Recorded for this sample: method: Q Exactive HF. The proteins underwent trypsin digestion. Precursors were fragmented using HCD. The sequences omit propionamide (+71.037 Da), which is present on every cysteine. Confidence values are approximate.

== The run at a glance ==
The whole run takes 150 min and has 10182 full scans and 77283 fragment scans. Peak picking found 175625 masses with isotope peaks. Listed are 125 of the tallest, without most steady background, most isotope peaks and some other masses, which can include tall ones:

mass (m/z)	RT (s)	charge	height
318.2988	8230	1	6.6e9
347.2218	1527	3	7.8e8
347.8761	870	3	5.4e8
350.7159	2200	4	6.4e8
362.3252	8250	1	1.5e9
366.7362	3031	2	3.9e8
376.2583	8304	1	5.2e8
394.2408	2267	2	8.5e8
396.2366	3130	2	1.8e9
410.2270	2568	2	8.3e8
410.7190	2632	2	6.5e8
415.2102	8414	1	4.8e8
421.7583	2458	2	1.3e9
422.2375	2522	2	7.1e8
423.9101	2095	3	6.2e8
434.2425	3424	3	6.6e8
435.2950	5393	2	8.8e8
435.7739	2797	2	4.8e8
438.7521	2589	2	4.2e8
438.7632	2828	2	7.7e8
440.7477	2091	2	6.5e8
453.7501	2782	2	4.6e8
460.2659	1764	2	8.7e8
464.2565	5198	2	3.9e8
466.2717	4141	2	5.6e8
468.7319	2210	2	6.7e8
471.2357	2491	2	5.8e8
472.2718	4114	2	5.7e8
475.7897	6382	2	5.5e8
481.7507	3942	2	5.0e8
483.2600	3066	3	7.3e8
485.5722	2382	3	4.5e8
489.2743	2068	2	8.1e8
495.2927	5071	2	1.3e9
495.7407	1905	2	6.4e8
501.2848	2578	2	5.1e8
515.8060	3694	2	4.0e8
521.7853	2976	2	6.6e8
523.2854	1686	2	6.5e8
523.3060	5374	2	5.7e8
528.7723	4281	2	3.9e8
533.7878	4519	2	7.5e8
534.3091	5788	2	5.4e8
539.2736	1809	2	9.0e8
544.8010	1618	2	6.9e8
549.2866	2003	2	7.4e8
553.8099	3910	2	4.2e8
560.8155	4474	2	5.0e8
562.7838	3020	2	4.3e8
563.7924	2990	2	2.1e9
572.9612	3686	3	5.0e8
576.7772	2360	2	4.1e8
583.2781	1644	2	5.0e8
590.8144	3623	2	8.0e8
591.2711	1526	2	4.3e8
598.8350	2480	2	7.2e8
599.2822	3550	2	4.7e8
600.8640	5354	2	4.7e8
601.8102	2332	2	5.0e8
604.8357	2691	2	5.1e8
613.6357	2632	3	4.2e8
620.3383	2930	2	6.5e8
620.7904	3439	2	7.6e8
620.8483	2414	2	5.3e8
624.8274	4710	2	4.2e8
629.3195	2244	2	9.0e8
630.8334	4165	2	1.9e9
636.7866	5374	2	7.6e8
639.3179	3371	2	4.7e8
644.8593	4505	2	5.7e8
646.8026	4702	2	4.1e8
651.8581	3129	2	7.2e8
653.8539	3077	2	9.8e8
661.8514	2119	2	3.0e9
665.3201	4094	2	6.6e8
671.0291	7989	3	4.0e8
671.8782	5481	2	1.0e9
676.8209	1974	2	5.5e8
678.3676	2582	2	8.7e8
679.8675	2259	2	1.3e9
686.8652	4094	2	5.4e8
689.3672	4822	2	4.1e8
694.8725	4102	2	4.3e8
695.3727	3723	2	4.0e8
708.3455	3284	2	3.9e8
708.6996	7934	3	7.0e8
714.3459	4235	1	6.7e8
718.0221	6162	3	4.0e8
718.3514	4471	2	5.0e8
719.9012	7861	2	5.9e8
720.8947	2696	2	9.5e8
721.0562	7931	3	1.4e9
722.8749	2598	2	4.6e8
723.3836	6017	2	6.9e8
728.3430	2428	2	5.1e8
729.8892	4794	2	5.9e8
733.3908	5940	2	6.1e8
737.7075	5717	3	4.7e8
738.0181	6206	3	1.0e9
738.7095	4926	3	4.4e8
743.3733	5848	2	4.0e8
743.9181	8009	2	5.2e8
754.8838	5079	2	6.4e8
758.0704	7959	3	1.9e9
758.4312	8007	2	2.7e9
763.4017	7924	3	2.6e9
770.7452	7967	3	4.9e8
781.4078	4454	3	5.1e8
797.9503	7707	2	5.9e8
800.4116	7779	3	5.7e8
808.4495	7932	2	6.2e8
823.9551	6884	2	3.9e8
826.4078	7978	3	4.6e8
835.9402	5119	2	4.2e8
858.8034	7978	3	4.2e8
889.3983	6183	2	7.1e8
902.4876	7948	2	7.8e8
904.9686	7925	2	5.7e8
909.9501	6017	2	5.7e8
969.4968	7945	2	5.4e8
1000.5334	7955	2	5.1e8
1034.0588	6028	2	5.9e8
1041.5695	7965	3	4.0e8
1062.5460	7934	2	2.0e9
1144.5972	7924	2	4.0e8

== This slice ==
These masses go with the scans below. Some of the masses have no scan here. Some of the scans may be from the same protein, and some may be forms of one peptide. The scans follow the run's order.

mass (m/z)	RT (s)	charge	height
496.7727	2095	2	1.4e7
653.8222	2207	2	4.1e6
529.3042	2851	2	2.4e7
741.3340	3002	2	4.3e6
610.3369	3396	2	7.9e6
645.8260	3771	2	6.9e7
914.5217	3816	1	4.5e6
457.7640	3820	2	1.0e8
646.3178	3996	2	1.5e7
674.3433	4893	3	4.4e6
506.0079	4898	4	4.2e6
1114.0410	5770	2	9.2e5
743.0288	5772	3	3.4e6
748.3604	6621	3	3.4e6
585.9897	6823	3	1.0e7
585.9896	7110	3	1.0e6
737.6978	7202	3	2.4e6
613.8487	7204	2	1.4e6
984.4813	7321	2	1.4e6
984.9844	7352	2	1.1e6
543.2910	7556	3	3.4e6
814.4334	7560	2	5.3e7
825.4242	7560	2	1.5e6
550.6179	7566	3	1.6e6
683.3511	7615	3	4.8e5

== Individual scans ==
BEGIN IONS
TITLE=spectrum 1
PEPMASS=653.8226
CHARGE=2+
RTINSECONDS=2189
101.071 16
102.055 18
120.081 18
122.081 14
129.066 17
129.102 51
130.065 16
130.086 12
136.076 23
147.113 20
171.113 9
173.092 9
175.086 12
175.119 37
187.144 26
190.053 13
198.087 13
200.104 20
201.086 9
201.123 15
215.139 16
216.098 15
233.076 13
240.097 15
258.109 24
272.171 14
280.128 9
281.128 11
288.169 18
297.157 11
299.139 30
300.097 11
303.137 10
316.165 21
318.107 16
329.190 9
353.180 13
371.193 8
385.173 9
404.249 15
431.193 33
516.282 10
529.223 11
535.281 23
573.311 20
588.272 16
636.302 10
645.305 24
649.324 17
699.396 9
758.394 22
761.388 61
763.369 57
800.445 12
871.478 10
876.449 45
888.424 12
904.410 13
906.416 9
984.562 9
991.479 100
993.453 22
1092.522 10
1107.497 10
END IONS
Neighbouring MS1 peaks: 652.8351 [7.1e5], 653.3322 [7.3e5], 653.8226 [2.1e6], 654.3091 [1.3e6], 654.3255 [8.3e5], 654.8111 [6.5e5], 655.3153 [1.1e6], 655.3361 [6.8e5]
Peptide: LW(+15.99)DLNNGTTTR (75%) / none of these (25%)
Assigned peaks:
175.119 → y1
535.281 → y5
649.324 → y6
763.369 → y7
876.449 → y8
991.479 → y9
316.165 → b2
431.193 → b3
588.272 → y10-H2O++
288.169 → a2
645.305 → p-NH3++

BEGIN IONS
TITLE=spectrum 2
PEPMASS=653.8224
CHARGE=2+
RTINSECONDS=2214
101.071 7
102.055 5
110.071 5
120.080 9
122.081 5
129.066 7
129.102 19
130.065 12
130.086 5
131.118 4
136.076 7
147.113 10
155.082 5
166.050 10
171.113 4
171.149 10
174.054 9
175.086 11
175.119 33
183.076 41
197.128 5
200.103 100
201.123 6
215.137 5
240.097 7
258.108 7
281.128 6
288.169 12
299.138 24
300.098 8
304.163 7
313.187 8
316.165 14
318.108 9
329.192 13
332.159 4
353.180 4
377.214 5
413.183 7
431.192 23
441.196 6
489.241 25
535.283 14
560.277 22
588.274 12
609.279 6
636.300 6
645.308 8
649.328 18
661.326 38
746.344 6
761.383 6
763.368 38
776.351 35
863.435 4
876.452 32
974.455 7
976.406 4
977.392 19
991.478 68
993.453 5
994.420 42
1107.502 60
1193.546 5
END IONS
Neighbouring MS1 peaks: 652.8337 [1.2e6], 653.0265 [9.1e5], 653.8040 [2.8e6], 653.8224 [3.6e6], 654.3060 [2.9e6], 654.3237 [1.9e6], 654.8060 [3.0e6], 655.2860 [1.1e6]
Peptide: LW(+15.99)DLNNGTTTR (90%)
Assigned peaks:
175.119 → y1
377.214 → y3
535.283 → y5
649.328 → y6
763.368 → y7
876.452 → y8
991.478 → y9
1193.546 → y10
316.165 → b2
431.192 → b3
746.344 → y7-NH3
974.455 → y9-NH3
588.274 → y10-H2O++
413.183 → b3-H2O
288.169 → a2
645.308 → p-NH3++

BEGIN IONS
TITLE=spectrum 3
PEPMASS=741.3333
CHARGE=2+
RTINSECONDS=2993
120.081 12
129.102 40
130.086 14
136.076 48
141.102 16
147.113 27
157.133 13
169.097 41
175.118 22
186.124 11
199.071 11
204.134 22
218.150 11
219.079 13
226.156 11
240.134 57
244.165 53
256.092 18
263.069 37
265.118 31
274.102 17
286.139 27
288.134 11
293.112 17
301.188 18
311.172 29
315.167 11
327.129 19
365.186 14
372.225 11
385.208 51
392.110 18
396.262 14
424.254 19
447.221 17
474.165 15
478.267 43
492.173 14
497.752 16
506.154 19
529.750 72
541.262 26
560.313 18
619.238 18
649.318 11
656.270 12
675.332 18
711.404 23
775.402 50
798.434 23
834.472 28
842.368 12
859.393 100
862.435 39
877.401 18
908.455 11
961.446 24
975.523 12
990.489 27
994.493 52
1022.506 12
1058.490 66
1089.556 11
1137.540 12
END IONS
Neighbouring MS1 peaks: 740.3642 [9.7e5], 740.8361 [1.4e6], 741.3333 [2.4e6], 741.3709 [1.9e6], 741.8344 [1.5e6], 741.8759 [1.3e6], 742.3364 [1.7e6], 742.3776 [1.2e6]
Peptide: DGTAM(+15.99)LW(+15.99)DLNEGK (90%)
Assigned peaks:
147.113 → y1
204.134 → y2
447.221 → y4
560.313 → y5
675.332 → y6
877.401 → y7
990.489 → y8
1137.540 → y9
274.102 → b3
492.173 → b5
129.102 → y1-H2O
130.086 → y1-NH3
186.124 → y2-H2O
315.167 → y3-H2O
859.393 → y7-H2O
256.092 → b3-H2O
327.129 → b4-H2O
474.165 → b5-H2O
541.262 → b6-CH4SO

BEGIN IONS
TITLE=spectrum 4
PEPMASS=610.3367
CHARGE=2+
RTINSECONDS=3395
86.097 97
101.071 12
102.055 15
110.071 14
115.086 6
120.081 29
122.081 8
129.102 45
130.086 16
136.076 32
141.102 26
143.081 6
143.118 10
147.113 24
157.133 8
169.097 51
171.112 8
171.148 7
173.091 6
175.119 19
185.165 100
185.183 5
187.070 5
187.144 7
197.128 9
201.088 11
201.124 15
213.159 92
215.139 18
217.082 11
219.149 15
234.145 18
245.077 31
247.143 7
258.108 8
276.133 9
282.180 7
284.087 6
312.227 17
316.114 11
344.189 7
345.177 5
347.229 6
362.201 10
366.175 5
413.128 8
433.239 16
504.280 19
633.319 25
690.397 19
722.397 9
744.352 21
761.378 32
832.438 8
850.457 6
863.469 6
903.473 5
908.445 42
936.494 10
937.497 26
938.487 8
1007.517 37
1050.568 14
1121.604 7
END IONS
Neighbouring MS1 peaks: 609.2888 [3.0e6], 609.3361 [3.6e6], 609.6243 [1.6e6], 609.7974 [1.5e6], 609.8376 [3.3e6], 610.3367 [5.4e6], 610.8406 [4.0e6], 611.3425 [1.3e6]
Peptide: LVVFQEAAQSK (99%)
Assigned peaks:
147.113 → y1
234.145 → y2
362.201 → y3
433.239 → y4
504.280 → y5
633.319 → y6
761.378 → y7
908.445 → y8
1007.517 → y9
213.159 → b2
312.227 → b3
129.102 → y1-H2O
130.086 → y1-NH3
344.189 → y3-H2O
345.177 → y3-NH3
744.352 → y7-NH3
185.165 → a2
115.086 → AA-CO internal
143.081 → AA internal
173.091 → EA-CO internal
201.088 → EA internal
219.149 → VF-CO internal
247.143 → VF internal
258.108 → QE internal
276.133 → FQ internal
86.097 → immonium L/I
101.071 → immonium Q
102.055 → immonium E
120.081 → immonium F

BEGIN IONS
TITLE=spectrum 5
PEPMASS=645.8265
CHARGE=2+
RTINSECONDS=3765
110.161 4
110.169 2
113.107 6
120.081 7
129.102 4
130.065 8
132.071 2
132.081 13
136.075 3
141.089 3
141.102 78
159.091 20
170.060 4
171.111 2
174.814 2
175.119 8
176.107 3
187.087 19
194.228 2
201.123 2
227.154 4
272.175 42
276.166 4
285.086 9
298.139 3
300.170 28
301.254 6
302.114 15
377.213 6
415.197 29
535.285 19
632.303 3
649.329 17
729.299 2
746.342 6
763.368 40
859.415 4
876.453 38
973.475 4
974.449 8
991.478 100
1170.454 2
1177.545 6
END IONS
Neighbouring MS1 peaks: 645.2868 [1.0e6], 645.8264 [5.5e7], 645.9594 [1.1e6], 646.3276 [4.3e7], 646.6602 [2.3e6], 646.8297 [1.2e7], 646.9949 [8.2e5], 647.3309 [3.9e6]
Against scan 2, the neutral mass is about 15.99 Da lighter. Shared peaks include scan 2's y1, y3, y5, y6, y7, y8 and y9. Moved by the same mass: scan 2's b2 to 300.170, b3 to 415.197.
Peptide: LWDLNNGTTTR (99%)
Assigned peaks:
175.119 → y1
276.166 → y2
377.213 → y3
535.285 → y5
649.329 → y6
763.368 → y7
876.453 → y8
991.478 → y9
300.170 → b2
415.197 → b3
632.303 → y6-NH3
746.342 → y7-NH3
973.475 → y9-H2O
974.449 → y9-NH3
272.175 → a2
302.114 → WD internal
159.091 → immonium W

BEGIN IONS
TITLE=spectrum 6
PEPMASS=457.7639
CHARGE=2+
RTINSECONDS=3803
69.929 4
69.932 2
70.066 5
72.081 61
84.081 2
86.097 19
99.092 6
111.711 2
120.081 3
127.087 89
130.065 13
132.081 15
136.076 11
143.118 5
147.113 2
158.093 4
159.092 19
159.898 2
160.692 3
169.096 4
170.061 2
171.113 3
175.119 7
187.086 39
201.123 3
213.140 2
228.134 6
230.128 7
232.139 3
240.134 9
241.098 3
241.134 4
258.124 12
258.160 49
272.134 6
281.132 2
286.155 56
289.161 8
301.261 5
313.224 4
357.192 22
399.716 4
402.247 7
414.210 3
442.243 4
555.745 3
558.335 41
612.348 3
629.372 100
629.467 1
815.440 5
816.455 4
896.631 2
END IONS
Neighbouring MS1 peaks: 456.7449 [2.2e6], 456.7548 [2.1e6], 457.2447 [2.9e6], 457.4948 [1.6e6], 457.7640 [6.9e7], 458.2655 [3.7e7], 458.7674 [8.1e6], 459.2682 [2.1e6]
Peptide: VWAVGIGGR (99%)
Assigned peaks:
175.119 → y1
232.139 → y2
289.161 → y3
402.247 → y4
558.335 → y6
629.372 → y7
286.155 → b2
357.192 → b3
158.093 → y1-NH3
272.134 → y3-NH3
442.243 → y5-NH3
612.348 → y7-NH3
399.716 → y8-NH3++
258.160 → a2
143.118 → AV-CO internal
171.113 → AV internal
228.134 → AVG internal
230.128 → WA-CO internal
258.124 → WA internal
414.210 → WAVG internal
72.081 → immonium V
86.097 → immonium L/I
159.092 → immonium W

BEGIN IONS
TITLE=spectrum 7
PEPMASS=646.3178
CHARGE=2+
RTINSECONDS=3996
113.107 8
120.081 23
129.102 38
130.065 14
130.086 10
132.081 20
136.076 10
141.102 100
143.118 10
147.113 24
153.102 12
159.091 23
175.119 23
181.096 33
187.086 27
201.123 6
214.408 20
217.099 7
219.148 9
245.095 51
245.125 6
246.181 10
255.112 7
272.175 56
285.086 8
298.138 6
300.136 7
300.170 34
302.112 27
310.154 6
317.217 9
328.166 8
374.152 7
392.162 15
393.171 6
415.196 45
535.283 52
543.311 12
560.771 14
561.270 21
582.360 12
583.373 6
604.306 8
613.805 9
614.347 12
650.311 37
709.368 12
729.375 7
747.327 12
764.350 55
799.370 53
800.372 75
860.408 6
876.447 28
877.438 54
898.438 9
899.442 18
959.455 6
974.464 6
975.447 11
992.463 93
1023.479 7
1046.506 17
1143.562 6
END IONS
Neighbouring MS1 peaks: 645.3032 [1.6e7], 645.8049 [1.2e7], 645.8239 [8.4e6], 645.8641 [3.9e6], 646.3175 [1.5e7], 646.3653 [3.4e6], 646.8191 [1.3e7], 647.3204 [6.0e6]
Compared with scan 5, the neutral mass is about 0.98 Da heavier. The peaks in common include scan 5's b2, b3, y1 and y5. Moved by the same mass: that scan's y6 to 650.311, y7 to 764.350, y8 to 877.438, y9 to 992.463.
Peptide: LWDLNN(+0.98)GTTTR (99%)
Assigned peaks:
175.119 → y1
535.283 → y5
650.311 → y6
764.350 → y7
877.438 → y8
992.463 → y9
300.170 → b2
415.196 → b3
747.327 → y7-NH3
860.408 → y8-NH3
975.447 → y9-NH3
272.175 → a2
159.091 → immonium W

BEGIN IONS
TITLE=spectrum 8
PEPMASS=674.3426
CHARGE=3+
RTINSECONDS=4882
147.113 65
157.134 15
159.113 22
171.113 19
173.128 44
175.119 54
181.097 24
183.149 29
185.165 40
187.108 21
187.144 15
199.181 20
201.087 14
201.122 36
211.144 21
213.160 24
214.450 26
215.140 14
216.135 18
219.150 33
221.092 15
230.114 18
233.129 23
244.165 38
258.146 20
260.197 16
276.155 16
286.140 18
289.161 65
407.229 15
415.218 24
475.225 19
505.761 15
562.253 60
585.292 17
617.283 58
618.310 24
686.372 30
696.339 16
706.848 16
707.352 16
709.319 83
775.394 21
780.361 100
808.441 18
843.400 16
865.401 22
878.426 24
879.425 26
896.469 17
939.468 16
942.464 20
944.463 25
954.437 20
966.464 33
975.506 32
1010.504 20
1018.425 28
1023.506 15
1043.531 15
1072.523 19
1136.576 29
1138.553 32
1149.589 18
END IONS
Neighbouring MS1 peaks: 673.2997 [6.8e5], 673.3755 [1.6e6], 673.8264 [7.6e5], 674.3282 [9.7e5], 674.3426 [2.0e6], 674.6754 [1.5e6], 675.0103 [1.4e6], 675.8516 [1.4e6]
Peptide: FVSHEKDVLSVAFSADNR (99%)
Assigned peaks:
175.119 → y1
289.161 → y2
475.225 → y4
562.253 → y5
709.319 → y6
780.361 → y7
879.425 → y8
966.464 → y9
843.400 → b7
942.464 → b8
219.150 → a2
258.146 → SVA internal
415.218 → DVLS internal

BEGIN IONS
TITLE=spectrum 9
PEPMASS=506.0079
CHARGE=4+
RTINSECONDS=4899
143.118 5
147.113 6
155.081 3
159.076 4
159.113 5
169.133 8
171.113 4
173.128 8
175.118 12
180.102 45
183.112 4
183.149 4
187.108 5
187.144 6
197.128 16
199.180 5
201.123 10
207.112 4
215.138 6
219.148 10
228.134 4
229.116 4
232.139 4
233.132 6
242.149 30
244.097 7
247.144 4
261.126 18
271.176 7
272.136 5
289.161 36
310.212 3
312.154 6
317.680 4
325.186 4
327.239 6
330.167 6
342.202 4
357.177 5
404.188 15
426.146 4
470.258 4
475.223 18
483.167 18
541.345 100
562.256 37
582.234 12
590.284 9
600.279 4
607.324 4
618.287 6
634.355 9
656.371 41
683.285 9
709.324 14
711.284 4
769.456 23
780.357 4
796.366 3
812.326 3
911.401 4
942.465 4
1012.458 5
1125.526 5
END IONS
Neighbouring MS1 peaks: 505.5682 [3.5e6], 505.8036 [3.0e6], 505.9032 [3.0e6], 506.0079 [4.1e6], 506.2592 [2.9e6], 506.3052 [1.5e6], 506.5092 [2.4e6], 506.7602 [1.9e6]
Same neutral mass as scan 8, at another charge and at about the same time. Recurring here: scan 8's b8, y1, y2, y4, y5, y6 and y7.
Peptide: FVSHEKDVLSVAFSADNR (99%)
Assigned peaks:
175.118 → y1
289.161 → y2
404.188 → y3
475.223 → y4
562.256 → y5
709.324 → y6
780.357 → y7
247.144 → b2
600.279 → b5
942.465 → b8
272.136 → y2-NH3
219.148 → a2

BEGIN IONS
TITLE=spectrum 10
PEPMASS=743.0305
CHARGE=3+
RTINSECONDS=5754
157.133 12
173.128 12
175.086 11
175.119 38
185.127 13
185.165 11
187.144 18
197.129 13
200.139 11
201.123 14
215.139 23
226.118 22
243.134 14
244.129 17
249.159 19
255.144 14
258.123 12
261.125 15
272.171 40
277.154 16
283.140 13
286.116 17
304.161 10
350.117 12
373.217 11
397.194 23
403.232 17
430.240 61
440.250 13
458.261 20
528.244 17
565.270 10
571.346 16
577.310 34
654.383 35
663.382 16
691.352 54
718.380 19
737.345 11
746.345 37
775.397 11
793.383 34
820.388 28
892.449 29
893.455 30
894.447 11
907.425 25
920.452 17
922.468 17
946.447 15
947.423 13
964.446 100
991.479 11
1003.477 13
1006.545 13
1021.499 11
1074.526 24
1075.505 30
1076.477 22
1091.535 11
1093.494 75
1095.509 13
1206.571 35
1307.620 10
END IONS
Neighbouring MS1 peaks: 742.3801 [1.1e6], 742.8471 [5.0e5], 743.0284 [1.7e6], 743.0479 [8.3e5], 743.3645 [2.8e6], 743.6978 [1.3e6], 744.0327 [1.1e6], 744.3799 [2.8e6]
Peptide: DKTIIM(+15.99)W(+15.99)TLEGSENFGTPR (90%)
Assigned peaks:
175.119 → y1
272.171 → y2
373.217 → y3
430.240 → y4
577.310 → y5
691.352 → y6
820.388 → y7
907.425 → y8
964.446 → y9
1093.494 → y10
1206.571 → y11
1307.620 → y12
244.129 → b2
458.261 → b4
571.346 → b5
718.380 → b6
920.452 → b7
1021.499 → b8
255.144 → y2-NH3
947.423 → y9-NH3
746.345 → y13-H2O++
226.118 → b2-H2O
440.250 → b4-H2O
654.383 → b6-CH4SO
737.345 → p-NH3+++
187.144 → TI-CO internal
197.129 → TI-H2O internal
215.139 → TI internal
243.134 → LE internal
261.125 → IM(+15.99) internal
350.117 → M(+15.99)W(+15.99) internal

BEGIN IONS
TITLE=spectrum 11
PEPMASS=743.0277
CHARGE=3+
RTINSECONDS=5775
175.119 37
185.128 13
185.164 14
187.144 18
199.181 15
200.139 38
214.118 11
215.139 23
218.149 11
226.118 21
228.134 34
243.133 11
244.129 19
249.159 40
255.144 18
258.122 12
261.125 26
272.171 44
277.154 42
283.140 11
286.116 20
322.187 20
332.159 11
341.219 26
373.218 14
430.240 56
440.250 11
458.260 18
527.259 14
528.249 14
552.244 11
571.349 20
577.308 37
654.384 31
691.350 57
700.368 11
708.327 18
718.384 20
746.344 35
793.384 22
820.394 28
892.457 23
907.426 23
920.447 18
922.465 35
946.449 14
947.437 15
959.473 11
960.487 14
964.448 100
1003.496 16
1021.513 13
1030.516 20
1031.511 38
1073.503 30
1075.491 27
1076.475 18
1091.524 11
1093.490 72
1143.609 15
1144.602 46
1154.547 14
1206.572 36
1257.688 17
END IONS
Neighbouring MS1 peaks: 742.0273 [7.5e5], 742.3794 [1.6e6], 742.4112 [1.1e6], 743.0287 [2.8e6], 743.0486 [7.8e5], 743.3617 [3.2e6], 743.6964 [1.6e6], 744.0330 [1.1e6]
The same precursor as scan 10 and at about the same time. Shared peaks include scan 10's y4, y5, y6, y7, y8, y9, y10 and y11.
Peptide: DKTIIM(+15.99)W(+15.99)TLEGSENFGTPR (90%)
Assigned peaks:
175.119 → y1
272.171 → y2
373.218 → y3
430.240 → y4
577.308 → y5
691.350 → y6
820.394 → y7
907.426 → y8
964.448 → y9
1093.490 → y10
1206.572 → y11
244.129 → b2
458.260 → b4
571.349 → b5
718.384 → b6
920.447 → b7
255.144 → y2-NH3
746.344 → y13-H2O++
226.118 → b2-H2O
440.250 → b4-H2O
654.384 → b6-CH4SO
700.368 → b6-H2O
1003.496 → b8-H2O
892.457 → a7
187.144 → TI-CO internal
215.139 → TI internal
243.133 → LE internal
261.125 → IM(+15.99) internal

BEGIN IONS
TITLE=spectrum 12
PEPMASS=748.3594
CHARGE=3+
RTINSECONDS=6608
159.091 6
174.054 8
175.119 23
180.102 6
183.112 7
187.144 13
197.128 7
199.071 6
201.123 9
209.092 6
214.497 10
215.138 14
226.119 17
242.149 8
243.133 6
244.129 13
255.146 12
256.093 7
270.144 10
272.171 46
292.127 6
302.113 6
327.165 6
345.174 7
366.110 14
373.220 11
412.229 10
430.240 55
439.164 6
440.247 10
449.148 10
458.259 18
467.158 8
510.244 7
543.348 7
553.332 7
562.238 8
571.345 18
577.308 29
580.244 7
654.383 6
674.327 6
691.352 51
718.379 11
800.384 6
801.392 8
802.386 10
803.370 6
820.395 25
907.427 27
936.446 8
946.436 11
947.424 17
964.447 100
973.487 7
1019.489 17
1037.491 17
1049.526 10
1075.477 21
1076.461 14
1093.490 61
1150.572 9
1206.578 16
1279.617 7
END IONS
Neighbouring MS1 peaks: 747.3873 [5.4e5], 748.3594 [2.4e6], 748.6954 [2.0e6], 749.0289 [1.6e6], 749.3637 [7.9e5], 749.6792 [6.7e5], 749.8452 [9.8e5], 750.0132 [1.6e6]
Against scan 10, this peptide measures about 15.99 Da heavier. The peaks in common include scan 10's y4, y5, y6, y7, y8, y9, y10 and y11. Shifted by that mass: that scan's b7 to 936.446, b8 to 1037.491.
Peptide: DKTIIM(+15.99)W(+31.99)TLEGSENFGTPR (90%)
Assigned peaks:
175.119 → y1
272.171 → y2
373.220 → y3
430.240 → y4
577.308 → y5
691.352 → y6
820.395 → y7
907.427 → y8
964.447 → y9
1093.490 → y10
1206.578 → y11
244.129 → b2
345.174 → b3
458.259 → b4
571.345 → b5
718.379 → b6
936.446 → b7
1037.491 → b8
1150.572 → b9
1279.617 → b10
255.146 → y2-NH3
412.229 → y4-H2O
674.327 → y6-NH3
802.386 → y7-H2O
803.370 → y7-NH3
946.436 → y9-H2O
947.424 → y9-NH3
1075.477 → y10-H2O
1076.461 → y10-NH3
226.119 → b2-H2O
327.165 → b3-H2O
440.247 → b4-H2O
553.332 → b5-H2O
654.383 → b6-CH4SO
1019.489 → b8-H2O
510.244 → b8-H2O++
543.348 → a5
187.144 → TI-CO internal
197.128 → TI-H2O internal
215.138 → TI internal
243.133 → LE internal
366.110 → M(+15.99)W(+31.99) internal
449.148 → M(+15.99)W(+31.99)T-H2O internal
467.158 → M(+15.99)W(+31.99)T internal
580.244 → IM(+15.99)W(+31.99)T internal
159.091 → immonium W

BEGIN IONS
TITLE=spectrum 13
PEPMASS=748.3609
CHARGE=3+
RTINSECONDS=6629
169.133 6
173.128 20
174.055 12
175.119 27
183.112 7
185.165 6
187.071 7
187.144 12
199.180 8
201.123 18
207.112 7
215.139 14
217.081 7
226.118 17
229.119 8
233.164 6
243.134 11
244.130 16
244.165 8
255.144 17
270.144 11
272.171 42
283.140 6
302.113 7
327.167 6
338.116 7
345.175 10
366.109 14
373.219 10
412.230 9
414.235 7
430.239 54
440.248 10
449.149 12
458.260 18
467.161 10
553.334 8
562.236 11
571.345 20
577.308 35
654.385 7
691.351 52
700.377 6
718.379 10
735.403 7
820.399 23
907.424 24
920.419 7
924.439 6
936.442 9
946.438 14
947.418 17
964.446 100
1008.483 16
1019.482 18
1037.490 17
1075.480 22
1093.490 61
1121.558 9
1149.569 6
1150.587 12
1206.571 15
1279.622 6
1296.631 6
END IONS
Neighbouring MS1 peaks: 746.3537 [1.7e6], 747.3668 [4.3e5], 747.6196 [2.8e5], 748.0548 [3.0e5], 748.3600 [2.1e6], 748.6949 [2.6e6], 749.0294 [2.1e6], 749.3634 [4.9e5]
The same precursor as scan 12 and at about the same time. Shared peaks include scan 12's y4, y5, y6, y7, y8, y9, y10 and y11.
Peptide: DKTIIM(+15.99)W(+31.99)TLEGSENFGTPR (90%)
Assigned peaks:
175.119 → y1
272.171 → y2
373.219 → y3
430.239 → y4
577.308 → y5
691.351 → y6
820.399 → y7
907.424 → y8
964.446 → y9
1093.490 → y10
1206.571 → y11
244.130 → b2
345.175 → b3
458.260 → b4
571.345 → b5
718.379 → b6
936.442 → b7
1037.490 → b8
1150.587 → b9
1279.622 → b10
255.144 → y2-NH3
412.230 → y4-H2O
207.112 → y4-NH3++
946.438 → y9-H2O
947.418 → y9-NH3
1075.480 → y10-H2O
226.118 → b2-H2O
327.167 → b3-H2O
440.248 → b4-H2O
553.334 → b5-H2O
654.385 → b6-CH4SO
1019.482 → b8-H2O
187.071 → EG internal
187.144 → TI-CO internal
215.139 → TI internal
217.081 → SE internal
243.134 → LE internal
338.116 → M(+15.99)W(+31.99)-CO internal
366.109 → M(+15.99)W(+31.99) internal
449.149 → M(+15.99)W(+31.99)T-H2O internal
467.161 → M(+15.99)W(+31.99)T internal

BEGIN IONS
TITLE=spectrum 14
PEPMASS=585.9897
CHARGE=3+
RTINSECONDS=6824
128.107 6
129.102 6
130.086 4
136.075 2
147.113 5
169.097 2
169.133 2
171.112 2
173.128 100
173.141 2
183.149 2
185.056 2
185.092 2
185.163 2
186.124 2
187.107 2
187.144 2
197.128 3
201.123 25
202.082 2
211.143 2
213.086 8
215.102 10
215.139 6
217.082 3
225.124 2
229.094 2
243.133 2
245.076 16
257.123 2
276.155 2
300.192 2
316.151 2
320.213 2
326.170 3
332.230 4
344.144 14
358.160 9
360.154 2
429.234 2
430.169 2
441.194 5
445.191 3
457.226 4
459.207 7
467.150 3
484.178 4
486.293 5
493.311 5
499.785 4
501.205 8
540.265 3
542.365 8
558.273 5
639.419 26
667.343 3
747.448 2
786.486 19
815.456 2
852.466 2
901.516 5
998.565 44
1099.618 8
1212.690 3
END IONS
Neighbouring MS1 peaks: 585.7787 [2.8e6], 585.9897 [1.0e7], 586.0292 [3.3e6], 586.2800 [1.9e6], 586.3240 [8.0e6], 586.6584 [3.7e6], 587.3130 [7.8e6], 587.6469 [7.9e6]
Peptide: SIVDELTPDFPPIGKK (99%)
Assigned peaks:
147.113 → y1
332.230 → y3
542.365 → y5
639.419 → y6
320.213 → y6++
786.486 → y7
901.516 → y8
998.565 → y9
499.785 → y9++
1099.618 → y10
1212.690 → y11
201.123 → b2
300.192 → b3
129.102 → y1-H2O
130.086 → y1-NH3
173.128 → a2
171.112 → IG internal
183.149 → PI-CO internal
185.092 → PD-CO internal
186.124 → GK internal
187.107 → VD-CO internal
187.144 → LT-CO internal
197.128 → LT-H2O internal
211.143 → PI internal
213.086 → PD internal
215.102 → VD internal
215.139 → LT internal
217.082 → DE-CO internal
225.124 → EL-H2O internal
243.133 → EL internal
245.076 → DE internal
344.144 → VDE internal
358.160 → DEL internal
360.154 → PDF internal
457.226 → IVDE internal
459.207 → DELT internal
493.311 → PPIGK internal
667.343 → PDFPPI internal

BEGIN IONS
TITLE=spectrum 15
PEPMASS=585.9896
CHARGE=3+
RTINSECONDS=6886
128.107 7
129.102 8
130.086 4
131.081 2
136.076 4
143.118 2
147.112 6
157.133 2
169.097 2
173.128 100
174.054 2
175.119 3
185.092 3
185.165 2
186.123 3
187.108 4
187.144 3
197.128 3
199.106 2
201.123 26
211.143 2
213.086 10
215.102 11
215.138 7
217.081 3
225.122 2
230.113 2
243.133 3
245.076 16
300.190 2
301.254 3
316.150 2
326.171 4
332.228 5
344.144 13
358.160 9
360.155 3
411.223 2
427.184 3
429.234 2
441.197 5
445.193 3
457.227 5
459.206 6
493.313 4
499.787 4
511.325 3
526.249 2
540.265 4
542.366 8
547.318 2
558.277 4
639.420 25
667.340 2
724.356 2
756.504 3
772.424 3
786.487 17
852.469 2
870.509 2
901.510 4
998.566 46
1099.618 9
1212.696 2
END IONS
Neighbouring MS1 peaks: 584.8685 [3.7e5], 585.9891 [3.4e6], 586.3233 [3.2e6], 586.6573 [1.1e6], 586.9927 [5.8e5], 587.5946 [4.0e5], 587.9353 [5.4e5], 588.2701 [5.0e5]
The same precursor as scan 14. Recurring here: that scan's y5, y6, y7, y8, y9, y9++, y10 and y11.
Peptide: SIVDELTPDFPPIGKK (98%)
Assigned peaks:
147.112 → y1
332.228 → y3
542.366 → y5
639.420 → y6
786.487 → y7
901.510 → y8
998.566 → y9
499.787 → y9++
1099.618 → y10
1212.696 → y11
201.123 → b2
300.190 → b3
129.102 → y1-H2O
130.086 → y1-NH3
526.249 → b5-H2O
173.128 → a2
185.092 → PD-CO internal
186.123 → GK internal
187.108 → VD-CO internal
187.144 → LT-CO internal
197.128 → LT-H2O internal
199.106 → TP internal
211.143 → PI internal
213.086 → PD internal
215.102 → VD internal
215.138 → LT internal
217.081 → DE-CO internal
225.122 → EL-H2O internal
243.133 → EL internal
245.076 → DE internal
344.144 → VDE internal
358.160 → DEL internal
360.155 → PDF internal
457.227 → IVDE internal
459.206 → DELT internal
493.313 → PPIGK internal
667.340 → PDFPPI internal

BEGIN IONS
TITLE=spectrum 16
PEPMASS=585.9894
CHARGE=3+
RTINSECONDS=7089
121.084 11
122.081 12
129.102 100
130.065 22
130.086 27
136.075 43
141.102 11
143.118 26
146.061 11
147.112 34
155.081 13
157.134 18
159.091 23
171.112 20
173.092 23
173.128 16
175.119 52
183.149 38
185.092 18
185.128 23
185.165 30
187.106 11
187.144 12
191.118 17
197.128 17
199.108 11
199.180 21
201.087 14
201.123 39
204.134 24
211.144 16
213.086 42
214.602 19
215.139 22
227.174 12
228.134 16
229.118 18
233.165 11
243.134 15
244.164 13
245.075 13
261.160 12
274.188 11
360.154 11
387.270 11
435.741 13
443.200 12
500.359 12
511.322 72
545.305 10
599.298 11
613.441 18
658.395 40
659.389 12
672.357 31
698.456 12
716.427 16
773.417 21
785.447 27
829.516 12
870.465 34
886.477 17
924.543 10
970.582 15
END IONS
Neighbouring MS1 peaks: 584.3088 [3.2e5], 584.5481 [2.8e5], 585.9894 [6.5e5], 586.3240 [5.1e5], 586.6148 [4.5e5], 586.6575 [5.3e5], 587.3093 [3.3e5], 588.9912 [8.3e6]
Peptide: KSIVDELTPDFPPIGK (99%)
Assigned peaks:
147.112 → y1
204.134 → y2
511.322 → y5
658.395 → y6
773.417 → y7
870.465 → y8
435.741 → y8++
672.357 → b6
785.447 → b7
886.477 → b8
129.102 → y1-H2O
130.086 → y1-NH3
187.106 → y2-NH3
199.108 → b2-NH3
360.154 → PDF internal

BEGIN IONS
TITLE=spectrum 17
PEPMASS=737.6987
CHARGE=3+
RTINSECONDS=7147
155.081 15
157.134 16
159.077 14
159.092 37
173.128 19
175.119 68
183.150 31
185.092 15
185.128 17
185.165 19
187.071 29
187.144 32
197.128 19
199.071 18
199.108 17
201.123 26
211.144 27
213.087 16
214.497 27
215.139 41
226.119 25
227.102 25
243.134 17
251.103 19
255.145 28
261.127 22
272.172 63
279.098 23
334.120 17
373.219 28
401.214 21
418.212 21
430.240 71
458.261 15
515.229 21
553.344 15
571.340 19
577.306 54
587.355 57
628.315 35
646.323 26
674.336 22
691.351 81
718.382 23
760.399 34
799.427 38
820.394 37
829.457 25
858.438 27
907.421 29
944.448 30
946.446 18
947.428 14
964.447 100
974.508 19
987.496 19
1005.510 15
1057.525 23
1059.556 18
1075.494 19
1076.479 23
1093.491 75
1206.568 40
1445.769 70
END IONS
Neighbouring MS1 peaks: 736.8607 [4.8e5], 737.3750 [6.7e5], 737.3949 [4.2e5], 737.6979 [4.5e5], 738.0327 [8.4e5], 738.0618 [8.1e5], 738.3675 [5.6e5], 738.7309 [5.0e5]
Against scan 11, this peptide measures about 15.99 Da lighter. The peaks in common include that scan's y4, y5, y6, y7, y8, y9, y10 and y11.
Peptide: DKTIIM(+15.99)WTLEGSENFGTPR (99%)
Assigned peaks:
175.119 → y1
272.172 → y2
373.219 → y3
430.240 → y4
577.306 → y5
691.351 → y6
820.394 → y7
907.421 → y8
964.447 → y9
1093.491 → y10
1206.568 → y11
458.261 → b4
571.340 → b5
718.382 → b6
1005.510 → b8
255.145 → y2-NH3
946.446 → y9-H2O
947.428 → y9-NH3
1075.494 → y10-H2O
226.119 → b2-H2O
227.102 → b2-NH3
987.496 → b8-H2O
159.077 → GT internal
187.071 → EG internal
187.144 → TI-CO internal
197.128 → TI-H2O internal
199.108 → TP internal
215.139 → TI internal
243.134 → LE internal
261.127 → IM(+15.99) internal
334.120 → M(+15.99)W internal
159.092 → immonium W

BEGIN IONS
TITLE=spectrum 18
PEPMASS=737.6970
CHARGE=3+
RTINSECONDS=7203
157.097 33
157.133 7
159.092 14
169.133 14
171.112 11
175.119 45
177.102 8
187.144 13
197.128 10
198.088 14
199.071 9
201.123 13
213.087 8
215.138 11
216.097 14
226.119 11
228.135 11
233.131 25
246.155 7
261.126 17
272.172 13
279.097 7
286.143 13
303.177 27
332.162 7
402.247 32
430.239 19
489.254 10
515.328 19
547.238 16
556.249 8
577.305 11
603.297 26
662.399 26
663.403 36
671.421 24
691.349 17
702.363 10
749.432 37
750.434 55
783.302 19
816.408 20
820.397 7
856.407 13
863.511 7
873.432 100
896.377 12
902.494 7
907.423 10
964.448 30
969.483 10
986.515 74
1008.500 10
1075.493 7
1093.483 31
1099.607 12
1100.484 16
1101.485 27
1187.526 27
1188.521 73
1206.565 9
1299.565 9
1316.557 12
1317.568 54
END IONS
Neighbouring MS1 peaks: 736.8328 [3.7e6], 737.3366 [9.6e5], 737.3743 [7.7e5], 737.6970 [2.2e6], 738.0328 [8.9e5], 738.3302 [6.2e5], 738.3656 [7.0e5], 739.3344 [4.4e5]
The same precursor as scan 17. Shared peaks include scan 17's y4, y5, y6, y7, y8, y9, y10 and y11.
Peptide: DKTIIM(+15.99)WTLEGSENFGTPR (99%)
Assigned peaks:
175.119 → y1
272.172 → y2
430.239 → y4
577.305 → y5
691.349 → y6
820.397 → y7
907.423 → y8
964.448 → y9
1093.483 → y10
1206.565 → y11
1075.493 → y10-H2O
226.119 → b2-H2O
159.092 → immonium W

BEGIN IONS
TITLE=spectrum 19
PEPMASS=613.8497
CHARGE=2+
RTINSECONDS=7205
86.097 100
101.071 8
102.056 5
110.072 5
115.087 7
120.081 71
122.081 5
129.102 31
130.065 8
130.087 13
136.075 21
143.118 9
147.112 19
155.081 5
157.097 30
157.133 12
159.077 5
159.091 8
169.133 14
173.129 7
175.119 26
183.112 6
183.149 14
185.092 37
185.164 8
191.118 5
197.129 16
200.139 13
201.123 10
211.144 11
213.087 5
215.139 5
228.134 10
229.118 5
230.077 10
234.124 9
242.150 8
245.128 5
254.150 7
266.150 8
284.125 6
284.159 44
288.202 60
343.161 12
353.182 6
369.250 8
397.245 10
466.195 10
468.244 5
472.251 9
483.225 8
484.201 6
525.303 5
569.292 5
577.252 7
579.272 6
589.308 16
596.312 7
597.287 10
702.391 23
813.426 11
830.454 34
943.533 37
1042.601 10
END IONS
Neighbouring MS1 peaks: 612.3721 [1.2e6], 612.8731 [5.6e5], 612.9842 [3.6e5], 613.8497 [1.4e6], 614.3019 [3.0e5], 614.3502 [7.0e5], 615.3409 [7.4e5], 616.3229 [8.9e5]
Peptide: SPVLQIWDLR (99%)
Assigned peaks:
175.119 → y1
288.202 → y2
589.308 → y4
702.391 → y5
830.454 → y6
943.533 → y7
1042.601 → y8
185.092 → b2
284.159 → b3
397.245 → b4
525.303 → b5
813.426 → y6-NH3
266.150 → b3-H2O
157.097 → a2
369.250 → a4
169.133 → PV-CO internal
197.129 → PV internal
201.123 → DL-CO internal
229.118 → DL internal
242.150 → LQ internal
86.097 → immonium L/I
101.071 → immonium Q
159.091 → immonium W

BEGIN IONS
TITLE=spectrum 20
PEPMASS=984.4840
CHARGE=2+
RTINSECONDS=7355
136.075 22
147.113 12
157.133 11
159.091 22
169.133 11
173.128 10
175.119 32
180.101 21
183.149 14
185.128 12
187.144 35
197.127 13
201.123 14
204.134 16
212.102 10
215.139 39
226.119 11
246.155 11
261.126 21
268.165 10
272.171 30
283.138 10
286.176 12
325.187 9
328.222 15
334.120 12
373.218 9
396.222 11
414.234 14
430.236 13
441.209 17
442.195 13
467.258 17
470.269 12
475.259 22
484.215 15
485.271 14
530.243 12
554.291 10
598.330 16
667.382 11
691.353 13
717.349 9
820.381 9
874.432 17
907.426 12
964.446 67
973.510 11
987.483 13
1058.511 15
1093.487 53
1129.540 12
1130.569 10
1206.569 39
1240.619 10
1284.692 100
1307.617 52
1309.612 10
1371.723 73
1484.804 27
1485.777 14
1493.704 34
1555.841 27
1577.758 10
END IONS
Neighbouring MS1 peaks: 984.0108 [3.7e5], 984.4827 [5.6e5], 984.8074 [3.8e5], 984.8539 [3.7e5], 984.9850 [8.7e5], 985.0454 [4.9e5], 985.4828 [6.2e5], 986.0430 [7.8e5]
Against scan 18, the neutral mass is about 243.12 Da lighter. The peaks in common include that scan's y1, y2, y4, y6, y8, y9, y10 and y11.
Peptide: TIIM(+15.99)WTLEGSENFGTPR (99%)
Assigned peaks:
175.119 → y1
272.171 → y2
373.218 → y3
430.236 → y4
691.353 → y6
907.426 → y8
964.446 → y9
1093.487 → y10
1206.569 → y11
1307.617 → y12
1493.704 → y13
215.139 → b2
328.222 → b3
475.259 → b4
197.127 → b2-H2O
187.144 → a2
261.126 → IM(+15.99) internal
334.120 → M(+15.99)W internal
159.091 → immonium W

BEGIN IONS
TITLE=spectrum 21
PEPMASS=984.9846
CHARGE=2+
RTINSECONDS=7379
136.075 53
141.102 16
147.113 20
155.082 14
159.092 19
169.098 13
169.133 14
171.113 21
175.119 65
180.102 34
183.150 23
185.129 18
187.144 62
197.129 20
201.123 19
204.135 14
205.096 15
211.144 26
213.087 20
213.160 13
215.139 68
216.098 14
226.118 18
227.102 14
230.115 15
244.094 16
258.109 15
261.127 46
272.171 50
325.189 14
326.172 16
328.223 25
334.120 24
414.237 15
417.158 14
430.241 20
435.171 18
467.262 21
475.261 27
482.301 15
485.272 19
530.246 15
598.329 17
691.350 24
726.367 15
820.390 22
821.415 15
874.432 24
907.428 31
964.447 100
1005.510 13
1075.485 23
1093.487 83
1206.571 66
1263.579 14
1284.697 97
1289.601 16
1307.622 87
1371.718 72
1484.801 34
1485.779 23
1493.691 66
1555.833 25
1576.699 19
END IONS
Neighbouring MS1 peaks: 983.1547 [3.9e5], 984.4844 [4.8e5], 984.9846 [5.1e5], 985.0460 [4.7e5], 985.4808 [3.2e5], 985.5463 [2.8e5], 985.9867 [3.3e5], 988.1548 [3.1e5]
Peptide: TIIM(+15.99)WTLEGSENFGTPR as its M+1 isotope (99%)
Assigned peaks:
175.119 → y1
272.171 → y2
430.241 → y4
691.350 → y6
820.390 → y7
907.428 → y8
964.447 → y9
1093.487 → y10
1206.571 → y11
1307.622 → y12
1493.691 → y13
215.139 → b2
328.223 → b3
475.261 → b4
1075.485 → y10-H2O
1289.601 → y12-H2O
197.129 → b2-H2O
187.144 → a2
205.096 → FG internal
216.098 → EN-CO internal
244.094 → EN internal
261.127 → IM(+15.99) internal
334.120 → M(+15.99)W internal
417.158 → M(+15.99)WT-H2O internal
435.171 → M(+15.99)WT internal
159.092 → immonium W

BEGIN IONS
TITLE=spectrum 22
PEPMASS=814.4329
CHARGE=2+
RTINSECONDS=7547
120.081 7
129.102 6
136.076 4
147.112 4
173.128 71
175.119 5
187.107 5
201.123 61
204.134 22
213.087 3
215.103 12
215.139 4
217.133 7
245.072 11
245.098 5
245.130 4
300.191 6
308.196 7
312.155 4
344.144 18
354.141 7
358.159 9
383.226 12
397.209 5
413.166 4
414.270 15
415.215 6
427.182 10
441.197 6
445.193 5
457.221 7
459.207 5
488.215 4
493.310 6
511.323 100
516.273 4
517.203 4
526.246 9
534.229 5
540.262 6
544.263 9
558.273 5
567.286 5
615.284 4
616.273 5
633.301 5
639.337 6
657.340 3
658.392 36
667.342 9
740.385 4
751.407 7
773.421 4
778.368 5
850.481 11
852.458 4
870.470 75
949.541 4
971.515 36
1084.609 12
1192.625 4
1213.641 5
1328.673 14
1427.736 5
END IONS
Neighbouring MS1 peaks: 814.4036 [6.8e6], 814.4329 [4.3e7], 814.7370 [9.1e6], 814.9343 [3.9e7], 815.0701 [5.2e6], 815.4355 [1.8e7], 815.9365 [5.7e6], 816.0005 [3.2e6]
Relative to scan 16, the neutral mass is about 128.10 Da lighter. Recurring here: scan 16's y1, y2, y5, y6, y7 and y8. Moved by the same mass: that scan's b6 to 544.263 (b5 here), b7 to 657.340 (b6 here).
Peptide: SIVDELTPDFPPIGK (99%)
Assigned peaks:
147.112 → y1
204.134 → y2
414.270 → y4
511.323 → y5
658.392 → y6
773.421 → y7
870.470 → y8
971.515 → y9
1084.609 → y10
1213.641 → y11
1328.673 → y12
1427.736 → y13
201.123 → b2
300.191 → b3
415.215 → b4
544.263 → b5
657.340 → b6
129.102 → y1-H2O
187.107 → y2-NH3
852.458 → y8-H2O
397.209 → b4-H2O
526.246 → b5-H2O
639.337 → b6-H2O
740.385 → b7-H2O
173.128 → a2
213.087 → PD internal
215.103 → VD internal
215.139 → LT internal
217.133 → FP-CO internal
245.130 → FP internal
308.196 → PPI internal
344.144 → VDE internal
358.159 → DEL internal
459.207 → DELT internal
667.342 → PDFPPI internal
120.081 → immonium F

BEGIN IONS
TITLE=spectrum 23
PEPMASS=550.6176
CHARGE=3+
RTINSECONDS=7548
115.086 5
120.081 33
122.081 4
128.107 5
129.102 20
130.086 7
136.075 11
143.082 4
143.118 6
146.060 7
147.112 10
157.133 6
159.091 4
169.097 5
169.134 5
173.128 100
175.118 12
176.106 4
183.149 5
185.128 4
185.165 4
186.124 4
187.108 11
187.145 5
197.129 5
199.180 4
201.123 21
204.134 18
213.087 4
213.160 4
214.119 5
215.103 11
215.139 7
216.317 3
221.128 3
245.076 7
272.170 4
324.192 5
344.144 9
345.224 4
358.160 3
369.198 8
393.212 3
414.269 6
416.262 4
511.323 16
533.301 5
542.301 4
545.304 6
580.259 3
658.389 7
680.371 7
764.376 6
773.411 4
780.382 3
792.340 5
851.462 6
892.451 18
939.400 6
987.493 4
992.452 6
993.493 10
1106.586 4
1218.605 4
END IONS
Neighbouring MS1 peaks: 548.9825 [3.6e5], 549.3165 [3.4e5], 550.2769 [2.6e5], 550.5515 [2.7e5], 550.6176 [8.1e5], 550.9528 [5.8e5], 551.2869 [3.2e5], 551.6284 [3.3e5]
Against scan 22, the neutral mass is about 21.98 Da heavier. Recurring here: scan 22's b2, y1, y2, y4, y5 and y6. Shifted by that mass: that scan's y8 to 892.451, y9 to 993.493, y10 to 1106.586.
Peptide: SIVDELTPDFPPIGK plus a sodium ion in place of a proton (+21.982 Da), site not determined (90%)
Assigned peaks:
147.112 → y1
204.134 → y2
414.269 → y4
511.323 → y5
658.389 → y6
892.451 → y8
993.493 → y9
1106.586 → y10
201.123 → b2
992.452 → b9
129.102 → y1-H2O
130.086 → y1-NH3
186.124 → y2-H2O
187.108 → y2-NH3
1218.605 → y11-NH3
173.128 → a2
185.165 → IV-CO internal
187.145 → LT-CO internal
197.129 → LT-H2O internal
213.160 → IV internal
215.103 → VD internal
215.139 → LT internal
245.076 → DE internal
344.144 → VDE internal
358.160 → DEL internal
120.081 → immonium F

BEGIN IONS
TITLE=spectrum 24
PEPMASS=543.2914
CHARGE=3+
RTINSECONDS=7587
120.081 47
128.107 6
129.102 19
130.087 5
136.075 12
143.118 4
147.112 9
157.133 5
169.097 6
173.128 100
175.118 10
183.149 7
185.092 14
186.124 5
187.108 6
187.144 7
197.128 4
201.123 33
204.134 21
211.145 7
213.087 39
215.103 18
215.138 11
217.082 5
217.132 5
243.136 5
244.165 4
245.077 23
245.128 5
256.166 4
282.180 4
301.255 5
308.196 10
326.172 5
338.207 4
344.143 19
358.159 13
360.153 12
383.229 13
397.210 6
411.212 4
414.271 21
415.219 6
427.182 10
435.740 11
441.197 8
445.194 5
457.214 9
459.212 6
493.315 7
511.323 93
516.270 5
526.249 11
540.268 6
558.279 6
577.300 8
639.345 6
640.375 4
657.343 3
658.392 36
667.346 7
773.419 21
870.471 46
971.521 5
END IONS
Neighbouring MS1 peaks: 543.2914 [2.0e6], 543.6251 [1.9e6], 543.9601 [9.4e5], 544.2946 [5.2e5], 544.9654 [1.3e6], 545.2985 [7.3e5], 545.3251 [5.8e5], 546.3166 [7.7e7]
The same neutral mass as scan 22, at another charge. Recurring here: scan 22's y1, y2, y4, y5, y6, y7, y8 and y9.
Peptide: SIVDELTPDFPPIGK (99%)
Assigned peaks:
147.112 → y1
204.134 → y2
414.271 → y4
511.323 → y5
256.166 → y5++
658.392 → y6
773.419 → y7
870.471 → y8
435.740 → y8++
971.521 → y9
201.123 → b2
415.219 → b4
657.343 → b6
129.102 → y1-H2O
130.087 → y1-NH3
186.124 → y2-H2O
187.108 → y2-NH3
282.180 → b3-H2O
397.210 → b4-H2O
526.249 → b5-H2O
173.128 → a2
183.149 → PI-CO internal
185.092 → PD-CO internal
187.144 → LT-CO internal
197.128 → LT-H2O internal
211.145 → PI internal
213.087 → PD internal
215.103 → VD internal
215.138 → LT internal
217.082 → DE-CO internal
217.132 → FP-CO internal
243.136 → EL internal
245.077 → DE internal
245.128 → FP internal
308.196 → PPI internal
344.143 → VDE internal
358.159 → DEL internal
360.153 → PDF internal
667.346 → PDFPPI internal
120.081 → immonium F

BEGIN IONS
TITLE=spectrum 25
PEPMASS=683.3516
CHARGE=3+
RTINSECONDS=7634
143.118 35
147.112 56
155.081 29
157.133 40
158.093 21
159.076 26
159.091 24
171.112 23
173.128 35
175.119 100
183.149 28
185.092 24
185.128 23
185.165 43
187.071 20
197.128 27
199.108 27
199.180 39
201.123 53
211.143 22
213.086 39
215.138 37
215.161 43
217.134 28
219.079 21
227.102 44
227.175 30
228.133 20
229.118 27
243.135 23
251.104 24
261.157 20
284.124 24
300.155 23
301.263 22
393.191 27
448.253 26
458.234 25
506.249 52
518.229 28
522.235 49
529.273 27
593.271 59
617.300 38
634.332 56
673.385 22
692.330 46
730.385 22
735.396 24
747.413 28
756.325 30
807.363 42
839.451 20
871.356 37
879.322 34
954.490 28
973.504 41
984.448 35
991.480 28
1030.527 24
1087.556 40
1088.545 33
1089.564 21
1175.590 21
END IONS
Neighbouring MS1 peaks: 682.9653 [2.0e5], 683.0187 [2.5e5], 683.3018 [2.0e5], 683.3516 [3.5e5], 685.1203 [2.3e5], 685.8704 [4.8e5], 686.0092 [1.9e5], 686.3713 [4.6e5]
Peptide: M(+15.99)ADALVLAASGGPELWTATR as its M+2 isotope (99%)
Assigned peaks:
175.119 → y1
448.253 → y4
634.332 → y5
747.413 → y6
973.504 → y8
1030.527 → y9
1087.556 → y10
219.079 → b2
518.229 → b5
617.300 → b6
730.385 → b7
158.093 → y1-NH3
155.081 → b2-CH4SO
284.124 → GPE internal
300.155 → DAL internal
159.091 → immonium W

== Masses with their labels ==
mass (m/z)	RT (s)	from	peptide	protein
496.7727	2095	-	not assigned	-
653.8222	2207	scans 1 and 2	LW(+15.99)DLNNGTTTR	Guanine nucleotide-binding protein subunit beta-like protein (A0A7S0I4M9)
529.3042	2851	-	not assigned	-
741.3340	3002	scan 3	DGTAM(+15.99)LW(+15.99)DLNEGK	Guanine nucleotide-binding protein subunit beta-like protein (A0A7S0I4M9)
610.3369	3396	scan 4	LVVFQEAAQSK	Sec16 Sec23-binding domain-containing protein (A0A6T7T6A7)
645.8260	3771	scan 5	LWDLNNGTTTR	Guanine nucleotide-binding protein subunit beta-like protein (A0A7S0I4M9)
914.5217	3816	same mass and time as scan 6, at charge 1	VWAVGIGGR	Guanine nucleotide-binding protein subunit beta-like protein (A0A7S0I4M9)
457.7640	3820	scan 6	VWAVGIGGR	Guanine nucleotide-binding protein subunit beta-like protein (A0A7S0I4M9)
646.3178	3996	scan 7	LWDLNN(+0.98)GTTTR	Guanine nucleotide-binding protein subunit beta-like protein (A0A7S0I4M9)
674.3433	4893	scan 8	FVSHEKDVLSVAFSADNR	Guanine nucleotide-binding protein subunit beta-like protein (A0A7S0I4M9)
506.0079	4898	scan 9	FVSHEKDVLSVAFSADNR	Guanine nucleotide-binding protein subunit beta-like protein (A0A7S0I4M9)
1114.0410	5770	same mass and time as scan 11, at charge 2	DKTIIM(+15.99)W(+15.99)TLEGSENFGTPR	Guanine nucleotide-binding protein subunit beta-like protein (A0A7S0I4M9)
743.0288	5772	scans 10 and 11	DKTIIM(+15.99)W(+15.99)TLEGSENFGTPR	Guanine nucleotide-binding protein subunit beta-like protein (A0A7S0I4M9)
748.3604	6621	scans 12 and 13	DKTIIM(+15.99)W(+31.99)TLEGSENFGTPR	Guanine nucleotide-binding protein subunit beta-like protein (A0A7S0I4M9)
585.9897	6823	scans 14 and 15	SIVDELTPDFPPIGKK	Guanine nucleotide-binding protein subunit beta-like protein (A0A7S0I4M9)
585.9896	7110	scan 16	KSIVDELTPDFPPIGK	Guanine nucleotide-binding protein subunit beta-like protein (A0A7S0I4M9)
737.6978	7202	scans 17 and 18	DKTIIM(+15.99)WTLEGSENFGTPR	Guanine nucleotide-binding protein subunit beta-like protein (A0A7S0I4M9)
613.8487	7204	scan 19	SPVLQIWDLR	Sec16 Sec23-binding domain-containing protein (A0A6T7T6A7)
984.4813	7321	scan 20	TIIM(+15.99)WTLEGSENFGTPR	Guanine nucleotide-binding protein subunit beta-like protein (A0A7S0I4M9)
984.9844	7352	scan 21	TIIM(+15.99)WTLEGSENFGTPR as its M+1 isotope	Guanine nucleotide-binding protein subunit beta-like protein (A0A7S0I4M9)
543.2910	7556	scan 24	SIVDELTPDFPPIGK	Guanine nucleotide-binding protein subunit beta-like protein (A0A7S0I4M9)
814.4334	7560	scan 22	SIVDELTPDFPPIGK	Guanine nucleotide-binding protein subunit beta-like protein (A0A7S0I4M9)
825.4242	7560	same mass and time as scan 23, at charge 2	SIVDELTPDFPPIGK plus a sodium ion in place of a proton (+21.982 Da), site not determined	Guanine nucleotide-binding protein subunit beta-like protein (A0A7S0I4M9)
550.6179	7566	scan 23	SIVDELTPDFPPIGK and a sodium ion in place of a proton (+21.982 Da), position not fixed by the fragments	Guanine nucleotide-binding protein subunit beta-like protein (A0A7S0I4M9)
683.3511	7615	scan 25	M(+15.99)ADALVLAASGGPELWTATR as its M+2 isotope	Sec16 Sec23-binding domain-containing protein (A0A6T7T6A7)

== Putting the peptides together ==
- Scans 2, 3, 5, 6, 7, 8, 9, 10, 11, 12, 13, 14, 15, 16, 17, 18, 20, 21, 22, 23 and 24: 9 peptides of Guanine nucleotide-binding protein subunit beta-like protein (PANT1444_LOCUS20531, A0A7S0I4M9, Phaeocystis antarctica). These scans cover residues 55-73, 106-116, 118-135, 230-242, 281-297 and 326-334 of its 334 residues. Scan 1 may belong here too.
- Scans 4, 19 and 25: 3 peptides of Sec16 Sec23-binding domain-containing protein (PANT1444_LOCUS15720, A0A6T7T6A7, Phaeocystis antarctica). These scans cover residues 263-272, 573-592 and 703-713 of its 948 residues.